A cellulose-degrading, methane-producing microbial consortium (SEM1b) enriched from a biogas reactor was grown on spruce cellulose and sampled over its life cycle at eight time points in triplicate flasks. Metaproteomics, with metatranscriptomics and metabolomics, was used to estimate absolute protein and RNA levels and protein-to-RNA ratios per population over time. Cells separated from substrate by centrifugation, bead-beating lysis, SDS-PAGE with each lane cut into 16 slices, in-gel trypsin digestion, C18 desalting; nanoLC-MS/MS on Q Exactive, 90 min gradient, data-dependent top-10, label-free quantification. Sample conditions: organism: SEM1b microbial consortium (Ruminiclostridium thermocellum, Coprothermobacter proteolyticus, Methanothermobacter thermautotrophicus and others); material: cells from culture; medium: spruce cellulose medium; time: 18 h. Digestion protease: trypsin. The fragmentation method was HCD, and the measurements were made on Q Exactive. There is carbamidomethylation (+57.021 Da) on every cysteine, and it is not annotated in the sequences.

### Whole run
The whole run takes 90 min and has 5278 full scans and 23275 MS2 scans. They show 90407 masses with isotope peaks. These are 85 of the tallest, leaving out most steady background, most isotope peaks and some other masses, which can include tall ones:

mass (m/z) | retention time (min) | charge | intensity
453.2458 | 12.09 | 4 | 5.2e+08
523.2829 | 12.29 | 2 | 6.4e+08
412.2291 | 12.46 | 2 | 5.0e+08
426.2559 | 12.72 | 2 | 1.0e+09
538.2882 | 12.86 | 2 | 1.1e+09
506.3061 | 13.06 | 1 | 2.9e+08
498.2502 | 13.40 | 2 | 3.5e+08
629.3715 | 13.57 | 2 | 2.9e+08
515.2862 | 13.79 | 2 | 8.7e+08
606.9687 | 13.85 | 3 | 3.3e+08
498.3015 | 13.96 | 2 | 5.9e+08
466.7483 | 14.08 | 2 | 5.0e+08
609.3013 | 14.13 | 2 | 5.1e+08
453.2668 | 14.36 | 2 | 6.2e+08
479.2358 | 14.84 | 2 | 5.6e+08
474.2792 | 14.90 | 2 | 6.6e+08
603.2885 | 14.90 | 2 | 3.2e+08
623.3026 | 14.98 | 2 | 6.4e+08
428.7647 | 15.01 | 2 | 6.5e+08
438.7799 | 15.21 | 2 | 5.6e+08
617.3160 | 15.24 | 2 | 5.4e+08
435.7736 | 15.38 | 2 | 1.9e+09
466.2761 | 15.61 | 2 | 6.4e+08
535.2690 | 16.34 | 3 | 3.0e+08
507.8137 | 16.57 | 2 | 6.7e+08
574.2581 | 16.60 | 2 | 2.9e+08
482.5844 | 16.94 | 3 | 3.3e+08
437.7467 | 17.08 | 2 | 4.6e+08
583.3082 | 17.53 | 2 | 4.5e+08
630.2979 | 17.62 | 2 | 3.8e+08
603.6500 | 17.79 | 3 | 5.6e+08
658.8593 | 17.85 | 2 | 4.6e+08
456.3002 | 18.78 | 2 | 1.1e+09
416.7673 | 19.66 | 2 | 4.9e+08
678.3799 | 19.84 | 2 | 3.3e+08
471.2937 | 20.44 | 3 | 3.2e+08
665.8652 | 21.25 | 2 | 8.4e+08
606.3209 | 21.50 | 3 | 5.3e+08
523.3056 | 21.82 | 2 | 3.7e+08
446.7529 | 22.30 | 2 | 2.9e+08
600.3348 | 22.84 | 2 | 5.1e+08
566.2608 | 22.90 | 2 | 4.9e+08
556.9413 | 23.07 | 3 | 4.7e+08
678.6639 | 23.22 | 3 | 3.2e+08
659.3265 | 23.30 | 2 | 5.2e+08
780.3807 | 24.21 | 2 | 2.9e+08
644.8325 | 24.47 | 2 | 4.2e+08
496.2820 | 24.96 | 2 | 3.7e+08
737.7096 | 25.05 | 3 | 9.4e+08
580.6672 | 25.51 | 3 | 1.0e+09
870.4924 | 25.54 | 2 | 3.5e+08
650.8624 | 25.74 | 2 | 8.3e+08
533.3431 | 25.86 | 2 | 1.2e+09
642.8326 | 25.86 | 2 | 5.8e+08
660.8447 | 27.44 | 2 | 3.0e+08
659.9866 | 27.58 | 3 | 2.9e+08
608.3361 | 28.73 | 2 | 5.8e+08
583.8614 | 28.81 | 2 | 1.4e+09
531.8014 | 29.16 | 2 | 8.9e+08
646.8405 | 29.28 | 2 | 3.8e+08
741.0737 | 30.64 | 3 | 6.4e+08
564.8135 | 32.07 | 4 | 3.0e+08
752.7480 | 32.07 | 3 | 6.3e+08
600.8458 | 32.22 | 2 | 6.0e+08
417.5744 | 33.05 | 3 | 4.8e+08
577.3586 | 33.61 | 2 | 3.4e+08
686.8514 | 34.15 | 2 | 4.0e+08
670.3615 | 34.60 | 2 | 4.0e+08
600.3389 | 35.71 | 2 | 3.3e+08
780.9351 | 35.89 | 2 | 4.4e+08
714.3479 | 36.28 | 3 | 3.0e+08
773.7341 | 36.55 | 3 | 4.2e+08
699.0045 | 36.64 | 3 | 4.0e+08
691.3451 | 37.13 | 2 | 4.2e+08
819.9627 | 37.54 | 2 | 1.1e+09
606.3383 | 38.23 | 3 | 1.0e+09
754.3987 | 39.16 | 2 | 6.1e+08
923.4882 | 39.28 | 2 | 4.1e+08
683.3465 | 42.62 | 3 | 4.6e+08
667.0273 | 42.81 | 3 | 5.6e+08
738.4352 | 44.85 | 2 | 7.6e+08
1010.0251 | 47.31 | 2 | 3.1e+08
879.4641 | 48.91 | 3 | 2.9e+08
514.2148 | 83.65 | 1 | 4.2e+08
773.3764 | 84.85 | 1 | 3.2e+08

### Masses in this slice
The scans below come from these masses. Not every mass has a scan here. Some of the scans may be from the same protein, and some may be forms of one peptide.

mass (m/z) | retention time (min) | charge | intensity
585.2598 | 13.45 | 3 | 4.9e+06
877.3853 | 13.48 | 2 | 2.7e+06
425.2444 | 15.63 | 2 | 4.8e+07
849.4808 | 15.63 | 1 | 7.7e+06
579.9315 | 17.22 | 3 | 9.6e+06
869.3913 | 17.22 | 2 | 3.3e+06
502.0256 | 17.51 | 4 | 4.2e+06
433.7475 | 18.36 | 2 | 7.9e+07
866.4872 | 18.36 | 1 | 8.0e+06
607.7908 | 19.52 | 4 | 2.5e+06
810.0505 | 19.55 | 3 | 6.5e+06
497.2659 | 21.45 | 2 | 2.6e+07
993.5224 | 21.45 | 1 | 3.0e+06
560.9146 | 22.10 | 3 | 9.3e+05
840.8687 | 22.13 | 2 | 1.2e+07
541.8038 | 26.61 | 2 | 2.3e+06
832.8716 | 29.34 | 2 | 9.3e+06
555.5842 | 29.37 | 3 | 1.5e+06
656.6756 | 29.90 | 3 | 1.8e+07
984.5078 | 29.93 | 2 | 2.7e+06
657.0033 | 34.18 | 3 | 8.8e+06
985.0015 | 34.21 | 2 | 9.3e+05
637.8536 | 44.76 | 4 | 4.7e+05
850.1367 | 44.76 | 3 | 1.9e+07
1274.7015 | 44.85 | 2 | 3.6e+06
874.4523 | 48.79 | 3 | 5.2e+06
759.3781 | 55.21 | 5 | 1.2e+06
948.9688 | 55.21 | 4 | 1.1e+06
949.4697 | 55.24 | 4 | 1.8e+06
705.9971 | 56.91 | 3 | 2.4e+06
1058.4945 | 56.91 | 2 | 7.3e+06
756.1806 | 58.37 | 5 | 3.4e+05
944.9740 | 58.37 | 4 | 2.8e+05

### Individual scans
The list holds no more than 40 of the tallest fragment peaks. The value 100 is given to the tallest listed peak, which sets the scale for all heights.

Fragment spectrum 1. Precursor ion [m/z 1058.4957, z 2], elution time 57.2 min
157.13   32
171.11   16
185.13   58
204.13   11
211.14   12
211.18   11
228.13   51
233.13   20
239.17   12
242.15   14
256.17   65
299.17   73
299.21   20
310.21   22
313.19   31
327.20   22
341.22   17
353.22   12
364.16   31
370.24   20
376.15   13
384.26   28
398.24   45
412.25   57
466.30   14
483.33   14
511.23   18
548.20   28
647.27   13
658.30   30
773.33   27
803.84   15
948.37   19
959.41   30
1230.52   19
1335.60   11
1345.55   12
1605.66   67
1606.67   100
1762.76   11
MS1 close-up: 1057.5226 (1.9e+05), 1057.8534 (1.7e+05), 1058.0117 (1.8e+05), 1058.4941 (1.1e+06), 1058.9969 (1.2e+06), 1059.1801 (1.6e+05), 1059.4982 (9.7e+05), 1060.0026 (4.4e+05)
What it could be:
* AIAVGVPYDGDVWDFFCGK | very high
Peak assignments:
mz,ion
204.13,y(2)
364.16,y(3)
511.23,y(4)
658.30,y(5)
773.33,y(6)
959.41,y(7)
1230.52,y(10)
1345.55,y(11)
1605.66,y(13)
185.13,b(2)
256.17,b(3)
412.25,b(5)
157.13,a(2)
384.26,a(5)
171.11,int AV
228.13,int AVG
327.20,int AVGV
341.22,int IAVG
353.22,int VGVP
376.15,int PYD
548.20,int PYDGD
647.27,int PYDGDV
1606.67,y(13) isotope

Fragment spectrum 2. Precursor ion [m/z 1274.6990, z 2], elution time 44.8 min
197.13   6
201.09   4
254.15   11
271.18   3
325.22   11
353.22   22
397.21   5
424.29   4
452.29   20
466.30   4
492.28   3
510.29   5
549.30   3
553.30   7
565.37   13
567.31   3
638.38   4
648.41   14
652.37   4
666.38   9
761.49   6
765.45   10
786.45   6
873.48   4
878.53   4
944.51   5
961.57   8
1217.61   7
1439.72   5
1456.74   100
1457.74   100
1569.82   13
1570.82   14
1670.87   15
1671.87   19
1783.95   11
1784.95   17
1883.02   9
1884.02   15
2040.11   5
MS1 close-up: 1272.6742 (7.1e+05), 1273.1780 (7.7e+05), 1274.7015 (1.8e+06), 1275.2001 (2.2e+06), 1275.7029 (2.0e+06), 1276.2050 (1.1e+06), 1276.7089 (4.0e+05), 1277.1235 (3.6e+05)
What it could be:
* EALPVGVVLTIPAAGSEASPNSVITR | high
Peak assignments:
mz,ion
786.45,y(7)
873.48,y(8)
944.51,y(9)
1217.61,y(12)
1456.74,y(15)
1569.82,y(16)
1670.87,y(17)
1783.95,y(18)
1883.02,y(19)
201.09,b(2)
510.29,b(5)
567.31,b(6)
666.38,b(7)
765.45,b(8)
878.53,b(9)
1439.72,y(15)-NH3
492.28,b(5)-H2O
549.30,b(6)-H2O
961.57,b(10)-H2O
638.38,a(7)
197.13,int PV
254.15,int PVG
353.22,int PVGV
452.29,int PVGVV
565.37,int PVGVVL
1457.74,y(15) isotope
1570.82,y(16) isotope
1671.87,y(17) isotope
1784.95,y(18) isotope
1884.02,y(19) isotope

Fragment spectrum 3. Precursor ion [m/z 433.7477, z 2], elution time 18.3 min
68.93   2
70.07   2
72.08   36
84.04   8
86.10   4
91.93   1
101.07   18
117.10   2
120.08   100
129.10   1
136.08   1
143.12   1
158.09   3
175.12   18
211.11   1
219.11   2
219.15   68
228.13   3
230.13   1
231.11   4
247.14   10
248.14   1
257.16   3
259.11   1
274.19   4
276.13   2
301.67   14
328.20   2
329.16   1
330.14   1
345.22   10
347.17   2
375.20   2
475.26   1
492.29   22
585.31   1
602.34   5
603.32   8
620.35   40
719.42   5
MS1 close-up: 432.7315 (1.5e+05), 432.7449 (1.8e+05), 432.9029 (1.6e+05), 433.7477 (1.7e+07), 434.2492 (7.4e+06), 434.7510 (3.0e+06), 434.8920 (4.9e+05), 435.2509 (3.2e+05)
What it could be:
* FVQFAVR | very high
Peak assignments:
mz,ion
175.12,y(1)
274.19,y(2)
345.22,y(3)
492.29,y(4)
620.35,y(5)
719.42,y(6)
247.14,b(2)
375.20,b(3)
158.09,y(1)-NH3
257.16,y(2)-NH3
328.20,y(3)-NH3
475.26,y(4)-NH3
603.32,y(5)-NH3
219.15,a(2)
219.11,int FA
228.13,int VQ
248.14,int QF-CO
276.13,int QF
347.17,int QFA
72.08,imm(V)
84.04,imm(Q-NH3)
101.07,imm(Q)
120.08,imm(F)

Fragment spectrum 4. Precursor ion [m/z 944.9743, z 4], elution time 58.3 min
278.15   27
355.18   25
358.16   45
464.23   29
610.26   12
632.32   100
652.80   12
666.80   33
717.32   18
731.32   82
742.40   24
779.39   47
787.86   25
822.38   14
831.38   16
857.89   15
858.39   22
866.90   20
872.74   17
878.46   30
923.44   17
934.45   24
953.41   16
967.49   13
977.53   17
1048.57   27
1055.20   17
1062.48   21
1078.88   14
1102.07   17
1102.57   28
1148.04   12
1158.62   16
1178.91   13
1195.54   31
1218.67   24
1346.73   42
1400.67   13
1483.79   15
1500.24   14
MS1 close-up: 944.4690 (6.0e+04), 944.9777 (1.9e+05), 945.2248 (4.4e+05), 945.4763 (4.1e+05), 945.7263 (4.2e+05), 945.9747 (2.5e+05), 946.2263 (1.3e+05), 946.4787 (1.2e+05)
What it could be:
* IEDWASHNIEHEISAIYDVAHGAGLAVVFPAWMK | high
Peak assignments:
mz,ion
278.15,y(2)
464.23,y(3)
632.32,y(5)
779.39,y(6)
878.46,y(7)
977.53,y(8)
1048.57,y(9)
1218.67,y(11)
1346.73,y(13)
1483.79,y(14)
742.40,y(14)^2+
1102.07,y(21)^2+
1158.62,y(22)^2+
1178.91,y(32)^3+
358.16,b(3)
953.41,b(8)
1195.54,b(10)
666.80,b(11)^2+
731.32,b(12)^2+
787.86,b(13)^2+
831.38,b(14)^2+
866.90,b(15)^2+
923.44,b(16)^2+
1062.48,b(18)^2+
872.74,b(24)^3+
1400.67,b(26)^2+
822.38,b(14)-H2O^2+
857.89,b(15)-H2O^2+
355.18,int PAW
858.39,b(15)-H2O^2+ isotope
1102.57,y(21)^2+ isotope

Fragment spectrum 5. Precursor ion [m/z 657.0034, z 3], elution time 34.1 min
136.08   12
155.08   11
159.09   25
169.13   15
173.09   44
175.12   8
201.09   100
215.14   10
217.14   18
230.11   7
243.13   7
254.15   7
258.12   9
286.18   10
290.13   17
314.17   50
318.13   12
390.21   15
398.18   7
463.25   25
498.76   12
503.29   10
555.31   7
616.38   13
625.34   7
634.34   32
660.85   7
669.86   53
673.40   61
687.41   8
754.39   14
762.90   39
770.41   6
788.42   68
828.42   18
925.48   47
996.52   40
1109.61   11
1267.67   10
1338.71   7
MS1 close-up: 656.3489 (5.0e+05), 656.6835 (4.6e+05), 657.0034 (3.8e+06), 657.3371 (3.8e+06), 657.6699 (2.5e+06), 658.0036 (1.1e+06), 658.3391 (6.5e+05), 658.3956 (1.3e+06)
What it could be:
* AEIMWAGTIAHN[+0.9840]GLLGTGR | very high
Peak assignments:
mz,ion
175.12,y(1)
390.21,y(4)
503.29,y(5)
616.38,y(6)
673.40,y(7)
788.42,y(8)
925.48,y(9)
463.25,y(9)^2+
996.52,y(10)
498.76,y(10)^2+
1109.61,y(11)
555.31,y(11)^2+
1267.67,y(13)
634.34,y(13)^2+
1338.71,y(14)
669.86,y(14)^2+
762.90,y(15)^2+
828.42,y(16)^2+
201.09,b(2)
314.17,b(3)
770.41,y(8)-H2O
625.34,y(13)-H2O^2+
660.85,y(14)-H2O^2+
754.39,y(15)-NH3^2+
173.09,a(2)
286.18,a(3)
215.14,int TI
230.11,int AGT
243.13,int EI
258.12,int WA
290.13,int MW-CO
318.13,int MW
159.09,imm(W)

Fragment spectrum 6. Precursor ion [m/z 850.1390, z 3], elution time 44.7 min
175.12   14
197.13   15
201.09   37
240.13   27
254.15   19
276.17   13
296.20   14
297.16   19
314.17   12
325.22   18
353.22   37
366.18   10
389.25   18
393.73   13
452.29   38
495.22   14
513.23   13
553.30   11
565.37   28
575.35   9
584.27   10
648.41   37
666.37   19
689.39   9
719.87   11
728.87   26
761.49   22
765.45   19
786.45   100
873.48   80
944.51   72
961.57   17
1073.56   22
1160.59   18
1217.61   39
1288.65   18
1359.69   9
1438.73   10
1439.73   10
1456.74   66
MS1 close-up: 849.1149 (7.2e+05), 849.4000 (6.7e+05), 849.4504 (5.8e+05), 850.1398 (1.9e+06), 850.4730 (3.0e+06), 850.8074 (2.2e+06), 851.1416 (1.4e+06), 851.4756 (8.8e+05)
The same neutral mass as scan 2, at another charge and at about the same time. Recurring here: scan 2's b(2), b(8), y(7), y(8), y(9), y(12) and y(15).
What it could be:
* EALPVGVVLTIPAAGSEASPNSVITR | very high
Peak assignments:
mz,ion
175.12,y(1)
276.17,y(2)
389.25,y(3)
575.35,y(5)
689.39,y(6)
786.45,y(7)
393.73,y(7)^2+
873.48,y(8)
944.51,y(9)
1073.56,y(10)
1160.59,y(11)
1217.61,y(12)
1288.65,y(13)
1359.69,y(14)
1456.74,y(15)
728.87,y(15)^2+
201.09,b(2)
314.17,b(3)
765.45,b(8)
1438.73,y(15)-H2O
719.87,y(15)-H2O^2+
961.57,b(10)-H2O
197.13,int PV
240.13,int PAA
254.15,int PVG
297.16,int PAAG
353.22,int PVGV
452.29,int PVGVV
513.23,int PAAGSE
565.37,int PVGVVL
1439.73,y(15)-H2O isotope

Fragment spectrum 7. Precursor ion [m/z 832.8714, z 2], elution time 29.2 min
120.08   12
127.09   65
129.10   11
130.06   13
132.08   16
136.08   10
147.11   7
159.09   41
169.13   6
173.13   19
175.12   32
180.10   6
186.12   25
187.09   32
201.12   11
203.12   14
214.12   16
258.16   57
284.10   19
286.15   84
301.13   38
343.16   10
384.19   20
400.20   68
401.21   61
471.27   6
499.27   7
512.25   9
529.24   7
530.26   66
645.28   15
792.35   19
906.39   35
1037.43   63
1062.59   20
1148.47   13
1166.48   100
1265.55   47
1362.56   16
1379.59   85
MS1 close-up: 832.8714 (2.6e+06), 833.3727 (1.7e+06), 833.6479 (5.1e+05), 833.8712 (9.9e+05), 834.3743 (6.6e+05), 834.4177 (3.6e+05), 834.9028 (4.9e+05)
What it could be:
* VWNVEMNFDEPER | very high
Peak assignments:
mz,ion
175.12,y(1)
401.21,y(3)
530.26,y(4)
645.28,y(5)
792.35,y(6)
906.39,y(7)
1037.43,y(8)
1166.48,y(9)
1265.55,y(10)
1379.59,y(11)
286.15,b(2)
400.20,b(3)
499.27,b(4)
384.19,y(3)-NH3
512.25,y(4)-H2O
1148.47,y(9)-H2O
1362.56,y(11)-NH3
258.16,a(2)
471.27,a(4)
186.12,int NV-CO
214.12,int NV
301.13,int WN
343.16,int NVE
529.24,int WNVE
120.08,imm(F)
159.09,imm(W)

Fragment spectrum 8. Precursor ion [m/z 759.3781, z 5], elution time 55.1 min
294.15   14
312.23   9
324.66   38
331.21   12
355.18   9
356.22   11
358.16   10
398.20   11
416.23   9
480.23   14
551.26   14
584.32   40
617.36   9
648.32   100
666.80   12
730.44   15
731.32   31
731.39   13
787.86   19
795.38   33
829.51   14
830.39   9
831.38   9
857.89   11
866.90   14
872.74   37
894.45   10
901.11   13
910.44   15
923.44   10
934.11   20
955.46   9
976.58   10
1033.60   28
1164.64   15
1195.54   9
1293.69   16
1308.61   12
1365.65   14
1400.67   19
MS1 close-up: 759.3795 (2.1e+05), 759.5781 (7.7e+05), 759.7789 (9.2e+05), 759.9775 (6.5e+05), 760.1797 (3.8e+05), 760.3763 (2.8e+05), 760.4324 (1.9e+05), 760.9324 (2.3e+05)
Compared with scan 4, this peptide measures about 15.99 Da heavier. Recurring here: scan 4's b(11)^2+, b(12)^2+, b(13)^2+, b(14)^2+, b(15)^2+, b(16)^2+, b(24)^3+ and b(26)^2+. Moved by the same mass: that scan's y(2) to 294.15, y(3) to 480.23, y(5) to 648.32, y(6) to 795.38, y(7) to 894.45.
What it could be:
* IEDWASHNIEHEISAIYDVAHGAGLAVVFPAWM[+15.9949]K | very high
Peak assignments:
mz,ion
294.15,y(2)
480.23,y(3)
551.26,y(4)
648.32,y(5)
324.66,y(5)^2+
795.38,y(6)
398.20,y(6)^2+
894.45,y(7)
358.16,b(3)
1195.54,b(10)
666.80,b(11)^2+
731.32,b(12)^2+
787.86,b(13)^2+
831.38,b(14)^2+
866.90,b(15)^2+
923.44,b(16)^2+
1308.61,b(24)^2+
872.74,b(24)^3+
910.44,b(25)^3+
1400.67,b(26)^2+
934.11,b(26)^3+
416.23,y(3)-CH4SO
584.32,y(5)-CH4SO
731.39,y(6)-CH4SO
857.89,b(15)-H2O^2+
355.18,int PAW

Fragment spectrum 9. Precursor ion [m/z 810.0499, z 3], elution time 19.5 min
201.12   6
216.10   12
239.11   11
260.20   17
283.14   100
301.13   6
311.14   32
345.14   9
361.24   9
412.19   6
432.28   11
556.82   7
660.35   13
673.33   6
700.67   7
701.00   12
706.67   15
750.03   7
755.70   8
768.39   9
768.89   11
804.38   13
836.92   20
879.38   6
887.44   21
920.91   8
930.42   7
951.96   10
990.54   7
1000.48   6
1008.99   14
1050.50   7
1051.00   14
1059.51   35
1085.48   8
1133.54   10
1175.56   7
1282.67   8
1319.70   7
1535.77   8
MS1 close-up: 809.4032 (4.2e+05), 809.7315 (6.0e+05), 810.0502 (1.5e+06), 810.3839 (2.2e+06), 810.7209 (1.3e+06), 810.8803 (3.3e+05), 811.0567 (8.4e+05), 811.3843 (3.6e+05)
What it could be:
* YFTNETHTDLTDRLCEATLK | very high
Peak assignments:
mz,ion
260.20,y(2)
361.24,y(3)
432.28,y(4)
990.54,y(8)
1319.70,y(11)
660.35,y(11)^2+
1535.77,y(13)
768.39,y(13)^2+
836.92,y(14)^2+
887.44,y(15)^2+
951.96,y(16)^2+
1008.99,y(17)^2+
1059.51,y(18)^2+
706.67,y(18)^3+
755.70,y(19)^3+
311.14,b(2)
412.19,b(3)
1000.48,y(17)-NH3^2+
1050.50,y(18)-H2O^2+
1051.00,y(18)-NH3^2+
283.14,a(2)
804.38,parent-NH3^3+
216.10,int TN
239.11,int TH
345.14,int TNE
768.89,y(13)^2+ isotope

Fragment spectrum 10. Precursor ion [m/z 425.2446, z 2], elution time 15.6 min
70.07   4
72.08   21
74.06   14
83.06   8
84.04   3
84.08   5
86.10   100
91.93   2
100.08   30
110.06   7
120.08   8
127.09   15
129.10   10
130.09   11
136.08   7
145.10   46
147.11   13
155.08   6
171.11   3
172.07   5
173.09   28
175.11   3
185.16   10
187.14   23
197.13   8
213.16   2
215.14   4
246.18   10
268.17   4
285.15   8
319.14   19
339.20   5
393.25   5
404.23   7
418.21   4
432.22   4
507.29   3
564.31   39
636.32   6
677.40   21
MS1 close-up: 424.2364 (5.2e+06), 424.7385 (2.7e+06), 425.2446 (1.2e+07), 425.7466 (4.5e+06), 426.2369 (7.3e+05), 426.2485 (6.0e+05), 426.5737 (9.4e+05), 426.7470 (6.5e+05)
What it could be:
* ATIGNFVK | very high
Peak assignments:
mz,ion
147.11,y(1)
246.18,y(2)
393.25,y(3)
507.29,y(4)
564.31,y(5)
677.40,y(6)
339.20,y(6)^2+
173.09,b(2)
129.10,y(1)-H2O
130.09,y(1)-NH3
155.08,b(2)-H2O
268.17,b(3)-H2O
145.10,a(2)
171.11,int IG
172.07,int GN
187.14,int TI-CO
197.13,int TI-H2O
215.14,int TI
285.15,int IGN
319.14,int GNF
418.21,int GNFV
432.22,int IGNF
72.08,imm(V)
74.06,imm(T)
84.08,imm(K-NH3)
86.10,imm(L/I)
120.08,imm(F)

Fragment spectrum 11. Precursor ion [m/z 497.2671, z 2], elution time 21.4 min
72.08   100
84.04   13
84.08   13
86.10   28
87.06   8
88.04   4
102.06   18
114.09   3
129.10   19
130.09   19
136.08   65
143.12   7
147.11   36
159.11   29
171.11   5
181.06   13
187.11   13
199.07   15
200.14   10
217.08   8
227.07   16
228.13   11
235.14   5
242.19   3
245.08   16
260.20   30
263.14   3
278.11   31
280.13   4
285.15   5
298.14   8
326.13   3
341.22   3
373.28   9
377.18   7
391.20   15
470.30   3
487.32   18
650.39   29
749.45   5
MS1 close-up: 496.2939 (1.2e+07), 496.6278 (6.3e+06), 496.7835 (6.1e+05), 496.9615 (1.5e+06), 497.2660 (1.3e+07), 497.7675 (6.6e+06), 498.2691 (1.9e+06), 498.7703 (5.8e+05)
What it could be:
* EDVYNILK | very high
Peak assignments:
mz,ion
147.11,y(1)
260.20,y(2)
373.28,y(3)
487.32,y(4)
650.39,y(5)
749.45,y(6)
245.08,b(2)
129.10,y(1)-H2O
130.09,y(1)-NH3
242.19,y(2)-H2O
470.30,y(4)-NH3
227.07,b(2)-H2O
326.13,b(3)-H2O
102.06,a(1)
217.08,a(2)
200.14,int NI-CO
228.13,int NI
235.14,int VY-CO
263.14,int VY
278.11,int YN
341.22,int NIL
377.18,int VYN
391.20,int YNI
72.08,imm(V)
84.04,imm(E-H2O)
84.08,imm(K-NH3)
86.10,imm(L/I)
87.06,imm(N)
88.04,imm(D)
136.08,imm(Y)

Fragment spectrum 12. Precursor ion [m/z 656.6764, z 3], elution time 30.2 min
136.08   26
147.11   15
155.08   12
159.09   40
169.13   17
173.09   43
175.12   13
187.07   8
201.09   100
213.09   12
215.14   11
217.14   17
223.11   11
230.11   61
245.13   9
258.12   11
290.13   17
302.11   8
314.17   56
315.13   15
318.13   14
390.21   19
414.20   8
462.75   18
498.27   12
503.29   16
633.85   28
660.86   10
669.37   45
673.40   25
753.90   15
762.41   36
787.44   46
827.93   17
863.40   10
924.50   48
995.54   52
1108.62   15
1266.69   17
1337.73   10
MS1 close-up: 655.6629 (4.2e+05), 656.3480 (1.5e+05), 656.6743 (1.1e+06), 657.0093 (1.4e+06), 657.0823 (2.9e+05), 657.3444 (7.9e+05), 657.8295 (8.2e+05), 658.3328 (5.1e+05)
Relative to scan 5, this peptide measures about 0.98 Da lighter. The peaks in common include that scan's b(2), b(3), y(1), y(4), y(5) and y(7). Moved by the same mass, divided by the ion's charge: scan 5's y(8) to 787.44, y(9) to 924.50, y(9)^2+ to 462.75, y(10) to 995.54, y(10)^2+ to 498.27.
What it could be:
* AEIMWAGTIAHNGLLGTGR | very high
Peak assignments:
mz,ion
175.12,y(1)
390.21,y(4)
503.29,y(5)
673.40,y(7)
787.44,y(8)
924.50,y(9)
462.75,y(9)^2+
995.54,y(10)
498.27,y(10)^2+
1108.62,y(11)
1266.69,y(13)
633.85,y(13)^2+
1337.73,y(14)
669.37,y(14)^2+
762.41,y(15)^2+
827.93,y(16)^2+
201.09,b(2)
314.17,b(3)
660.86,y(14)-NH3^2+
753.90,y(15)-NH3^2+
173.09,a(2)
215.14,int TI
217.14,int IM-CO
230.11,int AGT
245.13,int IM
258.12,int WA
290.13,int MW-CO
318.13,int MW
159.09,imm(W)

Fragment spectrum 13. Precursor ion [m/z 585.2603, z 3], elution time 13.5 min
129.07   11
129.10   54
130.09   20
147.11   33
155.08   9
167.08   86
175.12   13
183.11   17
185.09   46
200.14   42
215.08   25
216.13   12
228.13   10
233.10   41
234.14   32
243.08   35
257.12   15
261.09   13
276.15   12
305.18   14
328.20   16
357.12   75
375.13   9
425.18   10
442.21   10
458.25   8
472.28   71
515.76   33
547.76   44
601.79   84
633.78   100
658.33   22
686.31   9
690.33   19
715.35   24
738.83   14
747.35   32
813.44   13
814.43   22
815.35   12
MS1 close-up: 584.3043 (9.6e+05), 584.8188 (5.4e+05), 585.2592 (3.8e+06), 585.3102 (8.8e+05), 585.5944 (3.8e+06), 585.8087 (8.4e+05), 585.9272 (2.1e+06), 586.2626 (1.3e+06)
What it could be:
* EMNIGDDRLEEM[+15.9949]ASK | very high
Peak assignments:
mz,ion
147.11,y(1)
234.14,y(2)
305.18,y(3)
547.76,y(9)^2+
633.78,y(11)^2+
690.33,y(12)^2+
747.35,y(13)^2+
261.09,b(2)
375.13,b(3)
129.10,y(1)-H2O
130.09,y(1)-NH3
216.13,y(2)-H2O
515.76,y(9)-CH4SO^2+
601.79,y(11)-CH4SO^2+
658.33,y(12)-CH4SO^2+
715.35,y(13)-CH4SO^2+
738.83,y(13)-NH3^2+
243.08,b(2)-H2O
357.12,b(3)-H2O
233.10,a(2)
200.14,int NI-CO
228.13,int NI

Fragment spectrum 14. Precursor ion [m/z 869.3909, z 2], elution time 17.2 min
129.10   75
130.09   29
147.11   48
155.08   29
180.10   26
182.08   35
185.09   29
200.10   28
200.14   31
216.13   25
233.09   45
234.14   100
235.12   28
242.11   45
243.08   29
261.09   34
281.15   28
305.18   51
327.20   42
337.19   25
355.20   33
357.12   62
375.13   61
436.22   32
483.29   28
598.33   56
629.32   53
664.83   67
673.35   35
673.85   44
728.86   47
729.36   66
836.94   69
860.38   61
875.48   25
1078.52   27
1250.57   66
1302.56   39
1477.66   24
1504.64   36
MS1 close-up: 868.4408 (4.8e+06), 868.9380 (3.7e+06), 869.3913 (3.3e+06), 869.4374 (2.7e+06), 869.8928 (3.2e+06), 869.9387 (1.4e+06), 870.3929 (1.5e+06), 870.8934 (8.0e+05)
Against scan 13, the neutral mass is about 15.99 Da lighter. Recurring here: that scan's b(2), b(3), y(1), y(2) and y(3).
What it could be:
* EMNIGDDRLEEMASK | very high
Peak assignments:
mz,ion
147.11,y(1)
234.14,y(2)
305.18,y(3)
436.22,y(4)
1078.52,y(9)
1250.57,y(11)
261.09,b(2)
375.13,b(3)
1302.56,b(11)
1504.64,b(13)
129.10,y(1)-H2O
130.09,y(1)-NH3
216.13,y(2)-H2O
243.08,b(2)-H2O
357.12,b(3)-H2O
233.09,a(2)
860.38,parent-H2O^2+

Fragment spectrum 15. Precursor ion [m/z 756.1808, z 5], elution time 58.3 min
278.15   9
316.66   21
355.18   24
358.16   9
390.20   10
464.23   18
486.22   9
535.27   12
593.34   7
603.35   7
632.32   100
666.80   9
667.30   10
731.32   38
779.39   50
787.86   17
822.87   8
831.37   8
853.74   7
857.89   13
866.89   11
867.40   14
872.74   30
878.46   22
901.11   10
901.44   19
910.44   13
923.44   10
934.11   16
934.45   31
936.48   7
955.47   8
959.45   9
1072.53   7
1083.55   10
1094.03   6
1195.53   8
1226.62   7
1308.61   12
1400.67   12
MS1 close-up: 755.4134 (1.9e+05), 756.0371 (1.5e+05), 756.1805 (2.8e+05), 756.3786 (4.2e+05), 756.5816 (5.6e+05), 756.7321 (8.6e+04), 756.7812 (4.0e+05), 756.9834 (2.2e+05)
Same neutral mass as scan 4, in a different charge state and at about the same time. The peaks in common include that scan's b(16)^2+, b(24)^3+, b(26)^2+, y(2), y(3), y(5), y(6) and y(7).
What it could be:
* IEDWASHNIEHEISAIYDVAHGAGLAVVFPAWMK | high
Peak assignments:
mz,ion
278.15,y(2)
464.23,y(3)
535.27,y(4)
632.32,y(5)
316.66,y(5)^2+
779.39,y(6)
390.20,y(6)^2+
878.46,y(7)
358.16,b(3)
1195.53,b(10)
666.80,b(11)^2+
731.32,b(12)^2+
787.86,b(13)^2+
866.89,b(15)^2+
923.44,b(16)^2+
853.74,b(23)^3+
1308.61,b(24)^2+
872.74,b(24)^3+
910.44,b(25)^3+
1400.67,b(26)^2+
934.11,b(26)^3+
822.87,b(14)-NH3^2+
857.89,b(15)-H2O^2+
355.18,int PAW
486.22,int PAWM
667.30,b(11)^2+ isotope
867.40,b(15)^2+ isotope
934.45,b(26)^3+ isotope

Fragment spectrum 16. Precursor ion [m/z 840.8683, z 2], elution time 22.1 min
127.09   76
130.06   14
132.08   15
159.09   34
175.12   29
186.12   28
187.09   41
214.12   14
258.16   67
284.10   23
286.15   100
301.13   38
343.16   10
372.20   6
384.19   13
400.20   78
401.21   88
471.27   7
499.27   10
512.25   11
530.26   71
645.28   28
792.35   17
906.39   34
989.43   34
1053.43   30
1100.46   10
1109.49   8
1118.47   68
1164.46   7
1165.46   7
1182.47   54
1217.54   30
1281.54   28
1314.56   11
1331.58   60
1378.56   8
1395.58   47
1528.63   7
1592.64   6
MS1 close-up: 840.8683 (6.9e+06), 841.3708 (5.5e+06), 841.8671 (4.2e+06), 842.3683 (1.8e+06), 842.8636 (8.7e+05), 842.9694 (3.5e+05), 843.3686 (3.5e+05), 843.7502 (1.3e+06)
Relative to scan 7, this peptide measures about 15.99 Da heavier. The peaks in common include scan 7's b(3), b(4), y(1), y(3), y(4), y(5), y(6) and y(7). Shifted by that mass: that scan's y(8) to 1053.43, y(9) to 1182.47, y(10) to 1281.54, y(11) to 1395.58.
What it could be:
* VWNVEM[+15.9949]NFDEPER | very high
Peak assignments:
mz,ion
175.12,y(1)
401.21,y(3)
530.26,y(4)
645.28,y(5)
792.35,y(6)
906.39,y(7)
1053.43,y(8)
1182.47,y(9)
1281.54,y(10)
1395.58,y(11)
286.15,b(2)
400.20,b(3)
499.27,b(4)
384.19,y(3)-NH3
512.25,y(4)-H2O
989.43,y(8)-CH4SO
1118.47,y(9)-CH4SO
1164.46,y(9)-H2O
1217.54,y(10)-CH4SO
1331.58,y(11)-CH4SO
1378.56,y(11)-NH3
258.16,a(2)
372.20,a(3)
471.27,a(4)
186.12,int NV-CO
214.12,int NV
301.13,int WN
343.16,int NVE
159.09,imm(W)
1165.46,y(9)-H2O isotope

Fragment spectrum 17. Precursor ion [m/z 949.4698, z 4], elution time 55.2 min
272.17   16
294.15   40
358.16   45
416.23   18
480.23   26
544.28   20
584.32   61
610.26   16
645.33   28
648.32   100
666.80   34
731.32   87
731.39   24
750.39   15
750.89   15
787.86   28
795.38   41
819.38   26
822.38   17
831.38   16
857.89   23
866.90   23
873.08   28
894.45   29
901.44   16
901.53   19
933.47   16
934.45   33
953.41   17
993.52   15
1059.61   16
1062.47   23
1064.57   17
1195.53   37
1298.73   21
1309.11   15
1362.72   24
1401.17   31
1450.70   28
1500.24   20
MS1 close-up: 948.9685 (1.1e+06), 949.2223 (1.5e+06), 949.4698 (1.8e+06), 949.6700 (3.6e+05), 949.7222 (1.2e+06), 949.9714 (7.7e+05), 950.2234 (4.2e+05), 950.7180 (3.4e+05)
What it could be:
* IEDWASHNIEHEISAIYDVAHGAGLAVVFPAWM[+15.9949]K at M+2 | high
* IEDWASHNIEHEISAIYDVAHGAGLAVVFPAW[+15.9949]MK at M+2 | very low
Peak assignments, taking the likeliest candidate:
mz,ion
294.15,y(2)
480.23,y(3)
648.32,y(5)
795.38,y(6)
894.45,y(7)
993.52,y(8)
1064.57,y(9)
1362.72,y(13)
750.39,y(14)^2+
358.16,b(3)
953.41,b(8)
1195.53,b(10)
666.80,b(11)^2+
731.32,b(12)^2+
787.86,b(13)^2+
831.38,b(14)^2+
866.90,b(15)^2+
416.23,y(3)-CH4SO
584.32,y(5)-CH4SO
731.39,y(6)-CH4SO
1298.73,y(13)-CH4SO
822.38,b(14)-H2O^2+
857.89,b(15)-H2O^2+
750.89,y(14)^2+ isotope

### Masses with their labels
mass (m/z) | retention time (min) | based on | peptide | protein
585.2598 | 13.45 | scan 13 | EMNIGDDRLEEM[+15.9949]ASK | Iron-containing alcohol dehydrogenase (A3DBL3)
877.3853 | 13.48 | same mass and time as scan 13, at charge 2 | EMNIGDDRLEEM[+15.9949]ASK | Iron-containing alcohol dehydrogenase (A3DBL3)
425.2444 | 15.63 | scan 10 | ATIGNFVK | Iron-containing alcohol dehydrogenase (A3DBL3)
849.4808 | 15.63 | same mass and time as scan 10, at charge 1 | ATIGNFVK | Iron-containing alcohol dehydrogenase (A3DBL3)
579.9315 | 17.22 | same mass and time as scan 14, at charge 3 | EMNIGDDRLEEMASK | Iron-containing alcohol dehydrogenase (A3DBL3)
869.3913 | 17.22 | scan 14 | EMNIGDDRLEEMASK | Iron-containing alcohol dehydrogenase (A3DBL3)
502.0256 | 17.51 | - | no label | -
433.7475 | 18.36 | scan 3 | FVQFAVR | Iron-containing alcohol dehydrogenase (A3DBL3)
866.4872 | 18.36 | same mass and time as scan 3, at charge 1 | FVQFAVR | Iron-containing alcohol dehydrogenase (A3DBL3)
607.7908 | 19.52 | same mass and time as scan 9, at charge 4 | YFTNETHTDLTDRLCEATLK | Iron-containing alcohol dehydrogenase (A3DBL3)
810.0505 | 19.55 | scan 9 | YFTNETHTDLTDRLCEATLK | Iron-containing alcohol dehydrogenase (A3DBL3)
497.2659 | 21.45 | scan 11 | EDVYNILK | Iron-containing alcohol dehydrogenase (A3DBL3)
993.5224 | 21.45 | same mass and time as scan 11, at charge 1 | EDVYNILK | Iron-containing alcohol dehydrogenase (A3DBL3)
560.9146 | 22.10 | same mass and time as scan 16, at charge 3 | VWNVEM[+15.9949]NFDEPER | Iron-containing alcohol dehydrogenase (A3DBL3)
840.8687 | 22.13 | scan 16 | VWNVEM[+15.9949]NFDEPER | Iron-containing alcohol dehydrogenase (A3DBL3)
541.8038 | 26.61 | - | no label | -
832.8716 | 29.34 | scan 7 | VWNVEMNFDEPER | Iron-containing alcohol dehydrogenase (A3DBL3)
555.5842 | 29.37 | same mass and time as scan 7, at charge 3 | VWNVEMNFDEPER | Iron-containing alcohol dehydrogenase (A3DBL3)
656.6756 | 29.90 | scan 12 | AEIMWAGTIAHNGLLGTGR | Iron-containing alcohol dehydrogenase (A3DBL3)
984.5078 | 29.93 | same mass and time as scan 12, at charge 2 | AEIMWAGTIAHNGLLGTGR | Iron-containing alcohol dehydrogenase (A3DBL3)
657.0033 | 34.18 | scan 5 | AEIMWAGTIAHN[+0.9840]GLLGTGR | Iron-containing alcohol dehydrogenase (A3DBL3)
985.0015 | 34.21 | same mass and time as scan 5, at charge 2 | AEIMWAGTIAHN[+0.9840]GLLGTGR | Iron-containing alcohol dehydrogenase (A3DBL3)
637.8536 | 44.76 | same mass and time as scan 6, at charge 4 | EALPVGVVLTIPAAGSEASPNSVITR | Iron-containing alcohol dehydrogenase (A3DBL3)
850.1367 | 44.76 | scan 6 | EALPVGVVLTIPAAGSEASPNSVITR | Iron-containing alcohol dehydrogenase (A3DBL3)
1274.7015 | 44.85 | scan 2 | EALPVGVVLTIPAAGSEASPNSVITR | Iron-containing alcohol dehydrogenase (A3DBL3)
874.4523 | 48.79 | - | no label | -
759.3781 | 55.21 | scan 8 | IEDWASHNIEHEISAIYDVAHGAGLAVVFPAWM[+15.9949]K | Iron-containing alcohol dehydrogenase (A3DBL3)
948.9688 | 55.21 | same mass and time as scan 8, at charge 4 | IEDWASHNIEHEISAIYDVAHGAGLAVVFPAWM[+15.9949]K | Iron-containing alcohol dehydrogenase (A3DBL3)
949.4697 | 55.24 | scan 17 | IEDWASHNIEHEISAIYDVAHGAGLAVVFPAWM[+15.9949]K at M+2 (site uncertain) | Iron-containing alcohol dehydrogenase (A3DBL3)
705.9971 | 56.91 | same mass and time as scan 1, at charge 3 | AIAVGVPYDGDVWDFFCGK | Iron-containing alcohol dehydrogenase (A3DBL3)
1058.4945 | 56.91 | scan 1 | AIAVGVPYDGDVWDFFCGK | Iron-containing alcohol dehydrogenase (A3DBL3)
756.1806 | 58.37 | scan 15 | IEDWASHNIEHEISAIYDVAHGAGLAVVFPAWMK | Iron-containing alcohol dehydrogenase (A3DBL3)
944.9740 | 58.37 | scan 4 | IEDWASHNIEHEISAIYDVAHGAGLAVVFPAWMK | Iron-containing alcohol dehydrogenase (A3DBL3)

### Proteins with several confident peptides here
- Scans 1, 2, 3, 4, 5, 6, 7, 8, 9, 10, 11, 12, 13, 14, 15, 16 and 17: 10 peptides of Iron-containing alcohol dehydrogenase (Cthe_0101, A3DBL3, Acetivibrio thermocellus). These scans cover residues 106-124, 129-154, 203-222, 242-294, 304-323, 347-361, 368-375 and 379-386 of its 389 residues.